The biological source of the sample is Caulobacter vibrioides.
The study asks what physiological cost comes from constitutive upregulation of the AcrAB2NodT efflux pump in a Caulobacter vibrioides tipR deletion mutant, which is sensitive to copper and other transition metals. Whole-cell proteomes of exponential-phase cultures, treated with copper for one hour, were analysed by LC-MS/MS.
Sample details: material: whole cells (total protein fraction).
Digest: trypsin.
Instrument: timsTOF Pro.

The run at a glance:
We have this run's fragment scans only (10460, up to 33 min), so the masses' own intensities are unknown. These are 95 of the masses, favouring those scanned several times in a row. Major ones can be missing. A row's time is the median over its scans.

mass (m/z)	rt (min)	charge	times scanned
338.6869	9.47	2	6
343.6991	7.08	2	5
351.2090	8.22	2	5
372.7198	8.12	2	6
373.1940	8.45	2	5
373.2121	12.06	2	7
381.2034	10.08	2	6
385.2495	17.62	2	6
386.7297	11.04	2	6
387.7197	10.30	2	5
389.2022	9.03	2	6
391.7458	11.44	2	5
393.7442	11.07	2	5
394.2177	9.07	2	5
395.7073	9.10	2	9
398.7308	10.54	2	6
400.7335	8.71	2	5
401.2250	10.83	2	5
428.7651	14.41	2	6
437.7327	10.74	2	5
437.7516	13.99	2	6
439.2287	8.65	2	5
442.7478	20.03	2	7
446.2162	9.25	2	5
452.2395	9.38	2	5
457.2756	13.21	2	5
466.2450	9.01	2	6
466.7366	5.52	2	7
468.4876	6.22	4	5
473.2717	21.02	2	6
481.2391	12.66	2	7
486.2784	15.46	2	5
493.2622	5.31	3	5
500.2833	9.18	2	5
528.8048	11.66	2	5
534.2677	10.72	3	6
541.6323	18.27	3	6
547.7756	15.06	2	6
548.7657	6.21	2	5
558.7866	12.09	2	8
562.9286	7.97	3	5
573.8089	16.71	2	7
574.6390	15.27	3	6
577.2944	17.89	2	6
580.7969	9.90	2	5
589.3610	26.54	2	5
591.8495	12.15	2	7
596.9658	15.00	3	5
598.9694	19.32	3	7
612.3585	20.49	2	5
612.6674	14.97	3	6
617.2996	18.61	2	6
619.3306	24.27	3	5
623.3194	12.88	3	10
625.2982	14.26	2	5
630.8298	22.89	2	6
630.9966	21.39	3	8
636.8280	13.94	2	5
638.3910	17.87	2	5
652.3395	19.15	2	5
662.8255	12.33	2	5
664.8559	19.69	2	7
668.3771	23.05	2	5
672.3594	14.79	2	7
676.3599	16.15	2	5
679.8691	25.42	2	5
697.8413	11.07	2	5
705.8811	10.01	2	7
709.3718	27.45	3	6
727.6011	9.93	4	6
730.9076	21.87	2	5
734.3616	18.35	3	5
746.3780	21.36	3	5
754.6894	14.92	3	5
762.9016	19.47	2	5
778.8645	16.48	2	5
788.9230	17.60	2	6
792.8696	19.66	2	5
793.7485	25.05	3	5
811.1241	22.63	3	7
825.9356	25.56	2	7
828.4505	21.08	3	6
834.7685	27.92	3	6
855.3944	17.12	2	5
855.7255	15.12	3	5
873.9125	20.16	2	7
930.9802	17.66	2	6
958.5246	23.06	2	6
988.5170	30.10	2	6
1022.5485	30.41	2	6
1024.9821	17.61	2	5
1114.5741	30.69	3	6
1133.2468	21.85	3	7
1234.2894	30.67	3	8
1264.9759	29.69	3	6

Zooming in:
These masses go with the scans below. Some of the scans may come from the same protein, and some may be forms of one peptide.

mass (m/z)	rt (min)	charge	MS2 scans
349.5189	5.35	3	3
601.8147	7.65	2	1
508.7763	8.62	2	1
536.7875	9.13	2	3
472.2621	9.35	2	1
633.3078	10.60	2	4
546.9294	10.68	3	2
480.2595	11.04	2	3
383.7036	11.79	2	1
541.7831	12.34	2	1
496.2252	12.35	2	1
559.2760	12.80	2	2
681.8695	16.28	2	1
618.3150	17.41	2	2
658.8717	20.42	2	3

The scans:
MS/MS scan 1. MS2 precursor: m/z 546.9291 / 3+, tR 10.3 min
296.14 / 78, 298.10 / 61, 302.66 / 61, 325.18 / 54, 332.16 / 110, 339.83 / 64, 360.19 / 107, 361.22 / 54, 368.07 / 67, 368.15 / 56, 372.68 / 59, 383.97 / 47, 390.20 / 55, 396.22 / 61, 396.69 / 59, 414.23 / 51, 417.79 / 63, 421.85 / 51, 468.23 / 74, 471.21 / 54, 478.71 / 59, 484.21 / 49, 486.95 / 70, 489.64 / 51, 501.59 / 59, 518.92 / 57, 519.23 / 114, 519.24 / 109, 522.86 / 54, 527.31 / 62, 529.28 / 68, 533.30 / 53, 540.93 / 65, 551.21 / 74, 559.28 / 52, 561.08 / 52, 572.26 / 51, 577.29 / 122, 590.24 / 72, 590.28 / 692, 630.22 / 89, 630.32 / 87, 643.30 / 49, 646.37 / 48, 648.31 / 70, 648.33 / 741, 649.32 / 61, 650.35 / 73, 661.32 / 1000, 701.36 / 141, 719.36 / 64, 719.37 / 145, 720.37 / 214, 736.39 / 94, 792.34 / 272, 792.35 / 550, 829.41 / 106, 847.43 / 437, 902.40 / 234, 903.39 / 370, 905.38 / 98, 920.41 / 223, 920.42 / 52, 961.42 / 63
Matched peaks: {"390.20": "y4", "519.24": "y5 +E", "590.28": "y6 +A", "661.32": "y7 +A", "792.35": "y8 +M", "396.69": "y8^2+", "920.42": "y9 +Q", "414.23": "b4", "577.29": "b5 +Y", "648.33": "b6 +A", "719.37": "b7 +A", "360.19": "b7^2+", "847.43": "b8 +Q", "572.26": "y6-18", "643.30": "y7-18", "902.40": "y9-18", "903.39": "y9-17", "559.28": "b5-18", "630.32": "b6-18", "701.36": "b7-18", "829.41": "b8-18", "540.93": "prec-18^3+", "332.16": "PYA internal"}
Matches:
1. KSTPYAAQMAAEDAGK | secure
From: Small ribosomal subunit protein uS11 (rpsK, Q9A8T0)

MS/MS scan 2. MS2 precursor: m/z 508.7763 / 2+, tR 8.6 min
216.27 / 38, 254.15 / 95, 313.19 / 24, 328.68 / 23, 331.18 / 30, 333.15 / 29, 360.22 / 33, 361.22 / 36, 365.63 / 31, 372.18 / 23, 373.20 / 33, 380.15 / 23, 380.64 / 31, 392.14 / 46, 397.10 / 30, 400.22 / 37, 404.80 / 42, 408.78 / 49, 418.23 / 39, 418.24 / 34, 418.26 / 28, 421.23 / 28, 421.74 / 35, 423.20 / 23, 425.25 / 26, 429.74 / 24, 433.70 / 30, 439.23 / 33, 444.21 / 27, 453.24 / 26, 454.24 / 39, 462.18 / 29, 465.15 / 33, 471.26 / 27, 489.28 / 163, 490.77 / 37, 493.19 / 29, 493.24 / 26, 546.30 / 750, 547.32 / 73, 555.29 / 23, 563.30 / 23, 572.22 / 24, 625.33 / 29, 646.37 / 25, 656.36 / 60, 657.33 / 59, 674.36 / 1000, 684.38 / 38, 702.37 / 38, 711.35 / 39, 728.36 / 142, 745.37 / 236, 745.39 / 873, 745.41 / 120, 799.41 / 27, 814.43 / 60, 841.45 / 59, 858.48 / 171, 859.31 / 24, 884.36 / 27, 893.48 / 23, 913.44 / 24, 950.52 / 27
Matched peaks: {"418.24": "y4", "489.28": "y5 +A", "546.30": "y6 +G", "674.36": "y7 +Q", "745.39": "y8 +A", "373.20": "y8^2+", "858.48": "y9 +L", "429.74": "y9^2+", "471.26": "b5", "400.22": "y4-18", "656.36": "y7-18", "657.33": "y7-17", "328.68": "y7-18^2+", "728.36": "y8-17", "841.45": "y9-17", "421.23": "y9-17^2+", "254.15": "b3-18", "453.24": "b5-18", "313.19": "LAQ internal"}
Matches:
1. ASLAQGASGVR | secure
From: Histidine ammonia-lyase (hutH, P58082)

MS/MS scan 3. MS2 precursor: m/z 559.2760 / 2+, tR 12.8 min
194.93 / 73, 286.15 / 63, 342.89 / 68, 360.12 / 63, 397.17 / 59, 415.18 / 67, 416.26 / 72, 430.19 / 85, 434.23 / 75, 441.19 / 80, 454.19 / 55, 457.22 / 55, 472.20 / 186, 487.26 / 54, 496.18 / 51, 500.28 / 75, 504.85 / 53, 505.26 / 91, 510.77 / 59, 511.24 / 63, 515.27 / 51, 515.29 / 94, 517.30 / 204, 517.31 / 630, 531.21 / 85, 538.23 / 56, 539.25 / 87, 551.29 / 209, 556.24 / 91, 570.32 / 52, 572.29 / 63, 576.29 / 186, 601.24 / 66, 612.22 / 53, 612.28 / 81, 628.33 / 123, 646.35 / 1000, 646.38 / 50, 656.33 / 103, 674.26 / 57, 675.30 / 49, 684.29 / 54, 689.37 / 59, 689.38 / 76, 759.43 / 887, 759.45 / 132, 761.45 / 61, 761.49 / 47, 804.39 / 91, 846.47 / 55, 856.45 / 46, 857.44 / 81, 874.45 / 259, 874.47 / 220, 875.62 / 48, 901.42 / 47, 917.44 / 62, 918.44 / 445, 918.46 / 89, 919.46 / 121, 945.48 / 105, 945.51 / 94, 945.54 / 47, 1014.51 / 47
Matched peaks: {"416.26": "y3 +LQR", "517.31": "y4 +T", "646.35": "y5 +E", "759.43": "y6 +L", "874.45": "y7 +D", "945.51": "y8 +A", "472.20": "b5", "601.24": "b6 +E", "286.15": "y2-17", "500.28": "y4-17", "628.33": "y5-18", "856.45": "y7-18", "857.44": "y7-17", "454.19": "b5-18", "684.29": "b7-18", "415.18": "DADL internal"}
Matches:
1. GDADLETLQR | secure
From: Histidine ammonia-lyase (hutH, P58082)

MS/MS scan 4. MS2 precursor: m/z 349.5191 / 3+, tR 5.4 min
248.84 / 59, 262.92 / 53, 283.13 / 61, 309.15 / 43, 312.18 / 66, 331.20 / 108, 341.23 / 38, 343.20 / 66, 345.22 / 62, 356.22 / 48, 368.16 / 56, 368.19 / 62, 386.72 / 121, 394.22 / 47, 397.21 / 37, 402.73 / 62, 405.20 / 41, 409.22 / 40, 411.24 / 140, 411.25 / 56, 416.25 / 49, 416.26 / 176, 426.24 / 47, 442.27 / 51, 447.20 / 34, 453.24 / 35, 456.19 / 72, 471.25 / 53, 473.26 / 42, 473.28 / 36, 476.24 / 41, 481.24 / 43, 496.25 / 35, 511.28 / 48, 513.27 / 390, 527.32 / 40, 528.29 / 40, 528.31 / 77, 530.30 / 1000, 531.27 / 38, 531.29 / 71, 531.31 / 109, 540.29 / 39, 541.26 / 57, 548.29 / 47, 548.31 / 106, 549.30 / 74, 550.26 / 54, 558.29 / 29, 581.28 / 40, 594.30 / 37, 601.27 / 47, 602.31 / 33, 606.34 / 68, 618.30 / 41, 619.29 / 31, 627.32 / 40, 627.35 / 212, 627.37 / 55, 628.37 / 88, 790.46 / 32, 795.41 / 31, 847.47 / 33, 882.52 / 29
Matched peaks: {"312.18": "y2 +HR", "411.25": "y3 +V", "548.31": "y4 +H", "331.20": "y5^2+ +L", "847.47": "y7 +GE", "394.22": "y3-17", "531.27": "y4-17", "386.72": "y6-18^2+", "368.16": "b4-18", "481.24": "b5-18", "618.30": "b6-18", "619.29": "b6-17"}
Matches:
1. QAGELHVHR | probable
From: Alanine--tRNA ligase (alaS, Q9A5C1)

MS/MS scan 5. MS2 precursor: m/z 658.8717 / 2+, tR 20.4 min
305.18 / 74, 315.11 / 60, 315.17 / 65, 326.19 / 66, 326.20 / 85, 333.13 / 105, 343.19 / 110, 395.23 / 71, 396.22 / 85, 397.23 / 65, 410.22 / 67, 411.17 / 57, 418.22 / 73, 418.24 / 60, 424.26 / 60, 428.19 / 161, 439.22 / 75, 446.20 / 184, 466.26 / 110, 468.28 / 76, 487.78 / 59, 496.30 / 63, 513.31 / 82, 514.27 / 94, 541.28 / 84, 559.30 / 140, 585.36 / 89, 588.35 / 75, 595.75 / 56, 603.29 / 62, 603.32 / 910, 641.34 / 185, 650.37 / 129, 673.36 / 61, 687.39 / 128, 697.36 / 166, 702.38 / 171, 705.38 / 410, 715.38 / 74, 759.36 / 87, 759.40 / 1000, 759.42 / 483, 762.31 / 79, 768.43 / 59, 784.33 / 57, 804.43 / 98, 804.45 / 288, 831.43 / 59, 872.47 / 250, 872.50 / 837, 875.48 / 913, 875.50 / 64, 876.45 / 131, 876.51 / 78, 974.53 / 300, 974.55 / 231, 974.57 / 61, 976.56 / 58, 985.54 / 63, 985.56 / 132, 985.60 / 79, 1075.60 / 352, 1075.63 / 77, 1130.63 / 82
Matched peaks: {"305.18": "y3 +TGK", "705.38": "y7", "804.45": "y8 +V", "875.48": "y9 +A", "974.55": "y10 +V", "487.78": "y10^2+", "1075.60": "y11 +T", "343.19": "b4", "513.31": "b6 +VA", "424.26": "b5-18", "650.37": "prec-17^2+"}
Matches:
1. AAVTVAVTADLTGK | probable
From: Alanine--tRNA ligase (alaS, Q9A5C1)

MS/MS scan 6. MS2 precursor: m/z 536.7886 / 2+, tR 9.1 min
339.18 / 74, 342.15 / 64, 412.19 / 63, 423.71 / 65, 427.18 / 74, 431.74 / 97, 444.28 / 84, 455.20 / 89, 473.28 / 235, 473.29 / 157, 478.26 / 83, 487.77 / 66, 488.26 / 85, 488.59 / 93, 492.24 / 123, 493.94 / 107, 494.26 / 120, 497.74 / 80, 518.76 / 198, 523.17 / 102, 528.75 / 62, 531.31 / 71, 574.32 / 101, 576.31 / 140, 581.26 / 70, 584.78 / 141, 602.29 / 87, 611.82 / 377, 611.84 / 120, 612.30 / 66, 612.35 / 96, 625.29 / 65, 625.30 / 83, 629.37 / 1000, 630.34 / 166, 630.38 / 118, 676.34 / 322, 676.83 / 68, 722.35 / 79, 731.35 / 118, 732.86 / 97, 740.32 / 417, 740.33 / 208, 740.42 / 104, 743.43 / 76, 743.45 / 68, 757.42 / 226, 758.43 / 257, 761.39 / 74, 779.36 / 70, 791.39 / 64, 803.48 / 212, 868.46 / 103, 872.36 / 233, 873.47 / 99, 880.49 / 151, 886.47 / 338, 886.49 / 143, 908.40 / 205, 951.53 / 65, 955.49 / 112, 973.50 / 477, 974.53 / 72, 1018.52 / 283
Matched peaks: {"473.29": "y5", "629.37": "y7 +GV", "757.42": "y8 +Q", "886.47": "y9 +E", "973.50": "y10 +S", "612.35": "y7-17", "868.46": "y9-18", "955.49": "y10-18", "478.26": "y10-18^2+", "427.18": "b4-17"}
Matches:
1. VSEQGVAAGVR | secure
From: Alanine--tRNA ligase (alaS, Q9A5C1)

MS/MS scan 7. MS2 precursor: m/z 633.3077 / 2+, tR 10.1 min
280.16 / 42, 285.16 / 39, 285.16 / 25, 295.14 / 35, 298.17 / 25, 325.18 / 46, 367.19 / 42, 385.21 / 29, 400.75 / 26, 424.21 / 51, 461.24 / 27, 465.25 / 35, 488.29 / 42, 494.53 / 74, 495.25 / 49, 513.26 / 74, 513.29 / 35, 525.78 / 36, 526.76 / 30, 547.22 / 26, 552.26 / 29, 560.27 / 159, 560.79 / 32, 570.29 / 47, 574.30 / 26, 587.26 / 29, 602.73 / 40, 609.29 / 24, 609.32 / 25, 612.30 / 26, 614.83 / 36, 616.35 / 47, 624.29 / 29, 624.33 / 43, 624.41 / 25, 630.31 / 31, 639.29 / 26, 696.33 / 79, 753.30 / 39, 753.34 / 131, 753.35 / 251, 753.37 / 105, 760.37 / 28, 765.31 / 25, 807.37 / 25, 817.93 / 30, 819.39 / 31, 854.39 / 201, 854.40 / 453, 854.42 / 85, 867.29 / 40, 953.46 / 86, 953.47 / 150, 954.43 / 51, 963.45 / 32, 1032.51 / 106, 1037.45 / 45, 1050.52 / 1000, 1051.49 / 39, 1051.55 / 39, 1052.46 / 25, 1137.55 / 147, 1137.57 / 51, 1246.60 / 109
Matched peaks: {"609.29": "y5", "696.33": "y6 +S", "753.35": "y7 +G", "854.40": "y8 +T", "953.47": "y9 +V", "1050.52": "y10 +P", "1137.55": "y11 +S", "513.26": "b6", "570.29": "b7 +G", "461.24": "y4-17", "1032.51": "y10-18", "560.27": "y11-18^2+", "295.14": "b4-18", "495.25": "b6-18", "280.16": "PVT-18 internal", "298.17": "PVT internal", "385.21": "SPVT internal"}
Matches:
1. GASPVTGSMTTTR | secure
From: Flagellar hook protein FlgE (flgE, P35806)

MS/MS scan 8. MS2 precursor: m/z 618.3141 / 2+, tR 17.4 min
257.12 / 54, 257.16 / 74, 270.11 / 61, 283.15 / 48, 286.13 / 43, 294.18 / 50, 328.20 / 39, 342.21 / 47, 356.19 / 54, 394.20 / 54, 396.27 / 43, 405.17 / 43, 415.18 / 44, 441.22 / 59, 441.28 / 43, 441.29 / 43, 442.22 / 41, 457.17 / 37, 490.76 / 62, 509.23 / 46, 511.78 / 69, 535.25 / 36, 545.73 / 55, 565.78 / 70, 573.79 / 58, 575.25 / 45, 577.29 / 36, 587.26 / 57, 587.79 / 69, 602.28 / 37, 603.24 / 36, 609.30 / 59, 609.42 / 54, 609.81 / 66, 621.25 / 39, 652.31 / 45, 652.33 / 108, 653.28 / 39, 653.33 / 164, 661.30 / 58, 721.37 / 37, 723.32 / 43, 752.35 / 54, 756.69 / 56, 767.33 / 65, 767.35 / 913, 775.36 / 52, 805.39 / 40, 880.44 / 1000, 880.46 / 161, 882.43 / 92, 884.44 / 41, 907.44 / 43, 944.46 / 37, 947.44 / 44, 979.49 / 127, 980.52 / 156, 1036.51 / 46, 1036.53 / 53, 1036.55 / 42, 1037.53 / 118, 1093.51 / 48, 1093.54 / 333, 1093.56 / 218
Matched peaks: {"652.33": "y6", "767.35": "y7 +D", "880.44": "y8 +L", "979.49": "y9 +V", "1036.53": "y10 +G", "1093.56": "y11 +G", "356.19": "b5", "577.29": "y5-18", "573.79": "y12-18^2+", "752.35": "b9-18", "328.20": "a5", "609.30": "prec-18^2+", "609.81": "prec-17^2+", "415.18": "LDGE internal"}
Matches:
1. AAGGVLDGETAFK | secure
From: Alanine--tRNA ligase (alaS, Q9A5C1)

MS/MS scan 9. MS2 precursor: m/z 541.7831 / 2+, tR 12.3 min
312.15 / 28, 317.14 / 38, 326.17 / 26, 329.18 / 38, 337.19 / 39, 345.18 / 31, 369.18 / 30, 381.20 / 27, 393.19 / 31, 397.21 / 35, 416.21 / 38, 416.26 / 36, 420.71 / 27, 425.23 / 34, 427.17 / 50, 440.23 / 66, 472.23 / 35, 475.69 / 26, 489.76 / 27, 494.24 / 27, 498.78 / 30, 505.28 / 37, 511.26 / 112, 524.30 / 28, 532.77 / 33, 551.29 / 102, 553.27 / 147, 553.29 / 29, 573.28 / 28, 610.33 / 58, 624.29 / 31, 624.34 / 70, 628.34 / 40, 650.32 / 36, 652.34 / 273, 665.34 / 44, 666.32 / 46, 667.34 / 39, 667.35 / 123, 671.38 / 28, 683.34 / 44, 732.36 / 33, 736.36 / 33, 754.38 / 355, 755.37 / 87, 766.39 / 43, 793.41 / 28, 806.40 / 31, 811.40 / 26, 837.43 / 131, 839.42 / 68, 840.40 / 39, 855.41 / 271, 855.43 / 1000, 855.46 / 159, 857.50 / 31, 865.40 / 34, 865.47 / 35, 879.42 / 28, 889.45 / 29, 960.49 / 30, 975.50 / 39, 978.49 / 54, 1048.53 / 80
Matched peaks: {"440.23": "y4", "511.26": "y5 +A", "610.33": "y6 +V", "667.35": "y7 +G", "754.38": "y8 +S", "855.43": "y9 +T", "329.18": "b3 +NIT", "416.21": "b4 +S", "494.24": "y5-17", "650.32": "y7-17", "736.36": "y8-18", "369.18": "y8-17^2+", "837.43": "y9-18", "312.15": "b3-17", "975.50": "b10-18", "532.77": "prec-18^2+"}
Matches:
1. NITSGVAHVNA | secure
From: Small ribosomal subunit protein uS11 (rpsK, Q9A8T0)

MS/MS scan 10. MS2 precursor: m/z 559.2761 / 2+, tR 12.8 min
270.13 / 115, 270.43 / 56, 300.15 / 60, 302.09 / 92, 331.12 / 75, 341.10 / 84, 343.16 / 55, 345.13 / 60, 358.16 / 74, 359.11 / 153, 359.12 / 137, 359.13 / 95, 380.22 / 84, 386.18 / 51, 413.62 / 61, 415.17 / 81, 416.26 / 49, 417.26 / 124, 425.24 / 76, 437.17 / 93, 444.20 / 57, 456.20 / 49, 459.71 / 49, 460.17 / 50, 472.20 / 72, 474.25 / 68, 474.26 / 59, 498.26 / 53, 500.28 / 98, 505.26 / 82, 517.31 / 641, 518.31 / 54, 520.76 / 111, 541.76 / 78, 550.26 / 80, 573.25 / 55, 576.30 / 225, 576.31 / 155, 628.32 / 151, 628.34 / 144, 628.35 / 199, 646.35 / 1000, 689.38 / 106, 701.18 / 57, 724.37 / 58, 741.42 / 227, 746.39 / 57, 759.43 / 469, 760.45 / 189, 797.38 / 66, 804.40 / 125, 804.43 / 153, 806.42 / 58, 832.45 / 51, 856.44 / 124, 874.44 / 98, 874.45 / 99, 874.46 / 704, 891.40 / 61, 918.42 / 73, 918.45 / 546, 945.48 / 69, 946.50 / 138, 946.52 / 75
Same precursor as scan 3 and at about the same time. Recurring here: that scan's b5, y3, y4, y5, y6 and y7.
Matched peaks: {"416.26": "y3 +LQR", "517.31": "y4 +T", "646.35": "y5 +E", "759.43": "y6 +L", "380.22": "y6^2+", "874.46": "y7 +D", "945.48": "y8 +A", "359.12": "b4", "472.20": "b5 +L", "500.28": "y4-17", "628.34": "y5-18", "741.42": "y6-18", "856.44": "y7-18", "797.38": "b8-18", "444.20": "a5", "550.26": "prec-18^2+", "300.15": "ADL internal", "358.16": "DLE internal"}
Matches:
1. GDADLETLQR | secure
From: Histidine ammonia-lyase (hutH, P58082)

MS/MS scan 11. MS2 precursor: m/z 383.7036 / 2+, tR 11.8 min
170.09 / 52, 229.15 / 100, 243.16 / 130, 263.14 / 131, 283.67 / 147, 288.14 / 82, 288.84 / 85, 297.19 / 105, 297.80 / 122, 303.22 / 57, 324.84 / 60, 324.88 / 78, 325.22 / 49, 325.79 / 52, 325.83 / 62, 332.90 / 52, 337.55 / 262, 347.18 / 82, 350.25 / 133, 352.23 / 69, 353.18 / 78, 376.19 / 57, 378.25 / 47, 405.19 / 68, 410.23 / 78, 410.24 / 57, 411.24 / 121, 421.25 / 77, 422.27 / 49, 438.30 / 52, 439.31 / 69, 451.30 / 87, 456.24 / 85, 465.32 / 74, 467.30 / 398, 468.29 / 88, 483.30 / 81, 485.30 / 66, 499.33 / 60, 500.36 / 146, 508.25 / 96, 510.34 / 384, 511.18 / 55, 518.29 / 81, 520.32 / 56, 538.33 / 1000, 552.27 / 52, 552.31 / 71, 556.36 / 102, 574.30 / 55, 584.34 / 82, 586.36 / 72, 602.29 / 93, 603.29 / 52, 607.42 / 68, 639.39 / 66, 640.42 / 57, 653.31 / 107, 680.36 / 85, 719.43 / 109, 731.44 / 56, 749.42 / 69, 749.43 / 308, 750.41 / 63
Matched peaks: none
Matches: unidentified

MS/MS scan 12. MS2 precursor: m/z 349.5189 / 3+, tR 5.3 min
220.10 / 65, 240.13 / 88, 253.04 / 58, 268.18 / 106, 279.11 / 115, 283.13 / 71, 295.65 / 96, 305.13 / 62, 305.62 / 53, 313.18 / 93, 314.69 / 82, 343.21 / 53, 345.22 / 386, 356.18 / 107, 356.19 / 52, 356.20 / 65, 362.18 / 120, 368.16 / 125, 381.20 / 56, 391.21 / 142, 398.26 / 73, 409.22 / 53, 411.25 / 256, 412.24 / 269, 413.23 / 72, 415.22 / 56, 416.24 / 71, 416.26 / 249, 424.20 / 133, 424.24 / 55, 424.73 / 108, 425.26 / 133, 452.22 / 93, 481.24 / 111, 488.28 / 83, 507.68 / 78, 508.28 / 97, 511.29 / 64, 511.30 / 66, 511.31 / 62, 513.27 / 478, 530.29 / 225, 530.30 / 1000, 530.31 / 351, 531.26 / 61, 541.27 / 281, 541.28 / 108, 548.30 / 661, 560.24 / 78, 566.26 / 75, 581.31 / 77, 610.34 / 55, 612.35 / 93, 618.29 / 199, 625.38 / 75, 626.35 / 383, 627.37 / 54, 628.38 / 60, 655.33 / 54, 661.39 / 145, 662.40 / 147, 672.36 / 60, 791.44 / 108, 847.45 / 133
Matched peaks: {"411.25": "y3 +VHR", "548.30": "y4 +H", "661.39": "y5 +L", "847.45": "y7 +GE", "424.24": "y7^2+", "530.29": "y4-18", "415.22": "y7-18^2+", "368.16": "b4-18", "481.24": "b5-18", "618.29": "b6-18"}
Matches:
1. QAGELHVHR | secure
From: Alanine--tRNA ligase (alaS, Q9A5C1)

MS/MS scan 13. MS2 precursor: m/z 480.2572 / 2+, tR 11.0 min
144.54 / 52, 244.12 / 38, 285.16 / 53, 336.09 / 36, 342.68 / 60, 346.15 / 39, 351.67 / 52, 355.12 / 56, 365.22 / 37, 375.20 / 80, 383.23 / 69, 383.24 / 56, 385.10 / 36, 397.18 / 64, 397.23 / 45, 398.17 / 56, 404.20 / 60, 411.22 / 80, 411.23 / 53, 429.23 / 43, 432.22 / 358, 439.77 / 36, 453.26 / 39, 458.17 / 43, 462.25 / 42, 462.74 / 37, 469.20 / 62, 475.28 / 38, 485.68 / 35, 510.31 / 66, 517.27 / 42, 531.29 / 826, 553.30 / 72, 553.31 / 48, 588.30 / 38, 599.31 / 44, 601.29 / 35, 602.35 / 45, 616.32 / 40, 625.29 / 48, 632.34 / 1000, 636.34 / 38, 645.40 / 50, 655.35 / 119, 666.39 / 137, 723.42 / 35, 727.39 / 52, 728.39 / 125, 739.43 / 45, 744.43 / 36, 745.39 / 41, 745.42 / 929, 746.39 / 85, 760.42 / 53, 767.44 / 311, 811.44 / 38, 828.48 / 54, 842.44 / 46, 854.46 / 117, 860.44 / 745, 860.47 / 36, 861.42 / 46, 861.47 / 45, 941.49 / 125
Matched peaks: {"432.22": "y4", "531.29": "y5 +V", "632.34": "y6 +T", "745.42": "y7 +L", "860.44": "y8 +D", "429.23": "b4", "728.39": "y7-17"}
Matches:
1. VDLTVGNNK | secure
From: Keratin, type I cytoskeletal 9 (KRT9, P35527, Homo sapiens) (or a close relative), a common contaminant

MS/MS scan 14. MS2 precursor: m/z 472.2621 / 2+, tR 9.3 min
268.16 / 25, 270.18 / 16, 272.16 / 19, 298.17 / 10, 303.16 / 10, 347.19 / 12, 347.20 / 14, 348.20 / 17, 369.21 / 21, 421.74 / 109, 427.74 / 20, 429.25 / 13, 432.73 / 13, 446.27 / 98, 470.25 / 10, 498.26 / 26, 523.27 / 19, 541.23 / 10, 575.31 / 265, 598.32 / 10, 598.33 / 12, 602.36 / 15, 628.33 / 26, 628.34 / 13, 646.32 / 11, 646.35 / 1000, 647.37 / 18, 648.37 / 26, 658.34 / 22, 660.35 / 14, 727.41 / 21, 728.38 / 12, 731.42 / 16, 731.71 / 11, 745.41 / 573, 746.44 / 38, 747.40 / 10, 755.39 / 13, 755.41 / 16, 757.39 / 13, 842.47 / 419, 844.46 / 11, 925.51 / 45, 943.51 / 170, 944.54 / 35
Matched peaks: {"347.20": "y3 +ATR", "446.27": "y4 +V", "575.31": "y5 +E", "646.35": "y6 +A", "745.41": "y7 +V", "842.47": "y8 +P", "421.74": "y8^2+", "298.17": "b3 +TPV", "369.21": "b4 +A", "498.26": "b5 +E", "429.25": "y4-17", "628.34": "y6-18", "727.41": "y7-18", "728.38": "y7-17", "270.18": "a3", "943.51": "prec", "272.16": "VAT internal"}
Matches:
1. TPVAEVATR | secure
From: Alanine--tRNA ligase (alaS, Q9A5C1)

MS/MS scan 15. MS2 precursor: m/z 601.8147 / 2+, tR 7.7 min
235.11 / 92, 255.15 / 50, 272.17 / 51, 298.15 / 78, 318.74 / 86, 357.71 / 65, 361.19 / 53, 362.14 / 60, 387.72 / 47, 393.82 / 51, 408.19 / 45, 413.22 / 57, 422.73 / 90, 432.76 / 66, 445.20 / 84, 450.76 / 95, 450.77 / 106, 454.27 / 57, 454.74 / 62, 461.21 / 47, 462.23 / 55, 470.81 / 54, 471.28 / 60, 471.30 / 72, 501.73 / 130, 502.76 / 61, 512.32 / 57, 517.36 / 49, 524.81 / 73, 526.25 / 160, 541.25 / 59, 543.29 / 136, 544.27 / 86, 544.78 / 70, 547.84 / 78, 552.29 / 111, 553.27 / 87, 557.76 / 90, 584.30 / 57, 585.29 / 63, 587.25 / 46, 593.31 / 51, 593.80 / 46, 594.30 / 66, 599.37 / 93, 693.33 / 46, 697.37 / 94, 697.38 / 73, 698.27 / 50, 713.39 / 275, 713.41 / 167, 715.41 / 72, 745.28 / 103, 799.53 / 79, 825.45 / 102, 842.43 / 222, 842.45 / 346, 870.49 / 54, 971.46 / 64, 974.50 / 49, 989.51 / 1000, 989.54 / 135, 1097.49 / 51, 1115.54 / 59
Matched peaks: {"272.17": "y2 +PR", "471.30": "y4 +AK", "599.37": "y5 +Q", "713.41": "y6 +N", "842.45": "y7 +E", "989.51": "y8 +F", "552.29": "y9^2+ +N", "361.19": "b3 +VNF", "454.27": "y4-17", "413.22": "y7-17^2+", "587.25": "b5-17", "593.31": "prec-17^2+"}
Matches:
1. VNFENQAKPR | secure
From: Serine protease HtrA (CC_2758, Q9A4S2)

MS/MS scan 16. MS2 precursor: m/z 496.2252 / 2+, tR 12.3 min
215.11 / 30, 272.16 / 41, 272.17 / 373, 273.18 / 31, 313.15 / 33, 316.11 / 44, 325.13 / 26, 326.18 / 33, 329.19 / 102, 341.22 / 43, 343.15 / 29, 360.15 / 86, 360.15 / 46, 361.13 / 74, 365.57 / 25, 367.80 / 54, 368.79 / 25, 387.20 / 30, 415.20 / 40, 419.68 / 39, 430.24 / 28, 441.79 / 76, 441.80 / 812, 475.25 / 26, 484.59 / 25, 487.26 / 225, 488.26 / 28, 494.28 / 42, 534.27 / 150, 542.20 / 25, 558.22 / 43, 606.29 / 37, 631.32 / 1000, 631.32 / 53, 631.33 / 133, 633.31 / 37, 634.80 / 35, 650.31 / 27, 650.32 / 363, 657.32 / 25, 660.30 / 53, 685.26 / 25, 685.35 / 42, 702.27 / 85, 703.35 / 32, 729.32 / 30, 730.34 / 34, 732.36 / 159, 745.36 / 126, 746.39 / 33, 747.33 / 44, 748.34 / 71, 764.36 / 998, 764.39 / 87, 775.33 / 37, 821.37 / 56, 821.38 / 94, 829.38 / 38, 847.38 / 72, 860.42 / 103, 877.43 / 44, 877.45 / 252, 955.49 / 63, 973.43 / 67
Matched peaks: {"272.17": "y2 +PR", "387.20": "y3 +D", "534.27": "y4 +F", "631.32": "y5 +P", "732.36": "y6 +T", "847.38": "y7 +D", "361.13": "b4", "829.38": "y7-18", "415.20": "y7-18^2+", "702.27": "b7-18"}
Matches:
1. GSDTPFDPR | secure
From: Histidine ammonia-lyase (hutH, P58082)

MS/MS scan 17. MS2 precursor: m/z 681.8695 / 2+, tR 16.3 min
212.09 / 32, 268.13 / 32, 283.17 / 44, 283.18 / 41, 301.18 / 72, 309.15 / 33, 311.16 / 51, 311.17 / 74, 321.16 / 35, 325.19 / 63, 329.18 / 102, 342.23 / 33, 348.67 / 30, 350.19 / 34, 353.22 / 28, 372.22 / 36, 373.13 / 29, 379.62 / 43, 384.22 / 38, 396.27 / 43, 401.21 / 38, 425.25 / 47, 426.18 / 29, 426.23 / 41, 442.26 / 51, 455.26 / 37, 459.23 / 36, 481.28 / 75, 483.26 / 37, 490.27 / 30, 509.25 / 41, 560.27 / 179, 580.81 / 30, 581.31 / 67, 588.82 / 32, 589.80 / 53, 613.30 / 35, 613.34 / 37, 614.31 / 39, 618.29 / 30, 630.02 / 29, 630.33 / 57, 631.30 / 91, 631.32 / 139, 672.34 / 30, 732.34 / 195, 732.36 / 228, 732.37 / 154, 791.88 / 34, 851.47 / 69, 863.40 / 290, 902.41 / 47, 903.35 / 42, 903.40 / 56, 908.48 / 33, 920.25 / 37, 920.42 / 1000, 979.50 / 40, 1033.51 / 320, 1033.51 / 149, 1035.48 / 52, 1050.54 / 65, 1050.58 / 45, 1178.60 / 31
Matched peaks: {"851.47": "y7", "426.23": "y7^2+", "908.48": "y8 +G", "490.27": "y9^2+ +A", "1050.58": "y10 +A", "1178.60": "y11 +Q", "589.80": "y11^2+", "384.22": "b4", "455.26": "b5 +A", "372.22": "y3-17", "580.81": "y11-18^2+", "581.31": "y11-17^2+"}
Matches:
1. ALQAAGM(+15.99)TITTIR | probable
From: Small ribosomal subunit protein uS11 (rpsK, Q9A8T0)

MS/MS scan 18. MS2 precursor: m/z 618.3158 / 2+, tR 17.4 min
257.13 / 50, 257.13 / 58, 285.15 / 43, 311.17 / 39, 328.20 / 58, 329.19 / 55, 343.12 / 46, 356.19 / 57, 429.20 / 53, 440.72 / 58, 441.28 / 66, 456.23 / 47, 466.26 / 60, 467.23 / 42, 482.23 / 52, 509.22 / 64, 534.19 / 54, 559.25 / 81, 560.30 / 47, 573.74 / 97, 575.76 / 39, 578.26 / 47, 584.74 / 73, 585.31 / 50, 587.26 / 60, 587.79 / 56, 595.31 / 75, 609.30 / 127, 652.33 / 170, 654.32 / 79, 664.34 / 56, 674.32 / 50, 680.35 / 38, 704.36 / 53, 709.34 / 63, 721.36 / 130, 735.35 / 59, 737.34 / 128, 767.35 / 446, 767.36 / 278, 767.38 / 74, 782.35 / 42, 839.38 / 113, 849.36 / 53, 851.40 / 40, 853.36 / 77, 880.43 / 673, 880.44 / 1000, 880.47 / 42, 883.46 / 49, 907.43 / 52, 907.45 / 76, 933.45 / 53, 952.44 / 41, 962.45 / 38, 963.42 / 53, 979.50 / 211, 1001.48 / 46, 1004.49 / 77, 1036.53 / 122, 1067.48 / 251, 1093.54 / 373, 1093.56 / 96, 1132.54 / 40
The same precursor as scan 8 and at about the same time. Shared peaks include scan 8's b5, y6, y7, y8, y9, y10 and y11.
Matched peaks: {"595.31": "y5", "652.33": "y6 +G", "767.36": "y7 +D", "880.44": "y8 +L", "440.72": "y8^2+", "979.50": "y9 +V", "1036.53": "y10 +G", "1093.54": "y11 +G", "257.13": "b4", "356.19": "b5 +V", "328.20": "a5", "609.30": "prec-18^2+", "285.15": "AGGV internal"}
Matches:
1. AAGGVLDGETAFK | secure
From: Alanine--tRNA ligase (alaS, Q9A5C1)

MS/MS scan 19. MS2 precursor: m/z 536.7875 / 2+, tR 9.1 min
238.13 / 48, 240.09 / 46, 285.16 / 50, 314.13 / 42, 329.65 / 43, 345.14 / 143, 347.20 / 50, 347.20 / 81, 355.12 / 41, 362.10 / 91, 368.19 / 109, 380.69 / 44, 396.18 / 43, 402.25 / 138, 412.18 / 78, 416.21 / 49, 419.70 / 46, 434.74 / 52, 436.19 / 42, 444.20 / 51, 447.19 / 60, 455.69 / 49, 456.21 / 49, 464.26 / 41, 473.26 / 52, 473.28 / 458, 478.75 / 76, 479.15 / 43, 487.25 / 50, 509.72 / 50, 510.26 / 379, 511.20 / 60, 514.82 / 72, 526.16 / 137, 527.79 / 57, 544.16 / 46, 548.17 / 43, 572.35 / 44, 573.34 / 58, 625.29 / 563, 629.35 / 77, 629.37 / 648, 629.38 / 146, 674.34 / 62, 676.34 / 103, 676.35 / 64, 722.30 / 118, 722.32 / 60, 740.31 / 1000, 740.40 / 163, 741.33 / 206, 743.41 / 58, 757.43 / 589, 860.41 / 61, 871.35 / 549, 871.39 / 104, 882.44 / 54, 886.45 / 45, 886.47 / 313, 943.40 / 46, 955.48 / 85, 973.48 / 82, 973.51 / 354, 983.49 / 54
The same precursor as scan 6 and at about the same time. Recurring here: that scan's y5, y7, y8, y9 and y10.
Matched peaks: {"402.25": "y4", "473.28": "y5 +A", "572.35": "y6 +V", "629.37": "y7 +G", "757.43": "y8 +Q", "886.47": "y9 +E", "973.51": "y10 +S", "487.25": "y10^2+", "444.20": "b4", "740.40": "y8-17", "434.74": "y9-18^2+", "955.48": "y10-18", "478.75": "y10-17^2+", "416.21": "a4", "527.79": "prec-18^2+", "345.14": "SEQ internal"}
Matches:
1. VSEQGVAAGVR | secure
From: Alanine--tRNA ligase (alaS, Q9A5C1)

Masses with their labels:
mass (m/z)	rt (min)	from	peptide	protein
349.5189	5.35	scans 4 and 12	QAGELHVHR	alaS
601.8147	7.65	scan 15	VNFENQAKPR	Serine protease HtrA (Q9A4S2)
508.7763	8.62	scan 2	ASLAQGASGVR	hutH
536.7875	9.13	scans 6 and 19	VSEQGVAAGVR	alaS
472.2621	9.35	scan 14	TPVAEVATR	alaS
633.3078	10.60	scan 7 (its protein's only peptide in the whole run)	GASPVTGSMTTTR	flgE (rests on one peptide)
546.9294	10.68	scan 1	KSTPYAAQMAAEDAGK	rpsK
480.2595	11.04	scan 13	VDLTVGNNK	KRT9 of Homo sapiens (or a close relative), a contaminant
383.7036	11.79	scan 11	unknown	-
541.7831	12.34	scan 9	NITSGVAHVNA	rpsK
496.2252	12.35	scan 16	GSDTPFDPR	hutH
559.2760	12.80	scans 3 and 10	GDADLETLQR	hutH
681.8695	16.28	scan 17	ALQAAGM(+15.99)TITTIR	rpsK
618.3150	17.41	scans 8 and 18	AAGGVLDGETAFK	alaS
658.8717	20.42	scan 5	AAVTVAVTADLTGK	alaS

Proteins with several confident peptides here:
- Scans 1, 9 and 17: 3 peptides of Small ribosomal subunit protein uS11 (rpsK, Q9A8T0). These scans cover residues 15-25, 57-72 and 99-111 of its 129 residues.
- Scans 2, 3, 10 and 16: 3 peptides of Histidine ammonia-lyase (hutH, P58082). These scans cover residues 68-77, 105-115 and 231-239 of its 509 residues.
- Scans 4, 5, 6, 8, 12, 14, 18 and 19: 5 peptides of Alanine--tRNA ligase (alaS, Q9A5C1). These scans cover residues 378-390, 526-534, 690-700, 730-738 and 818-831 of its 880 residues.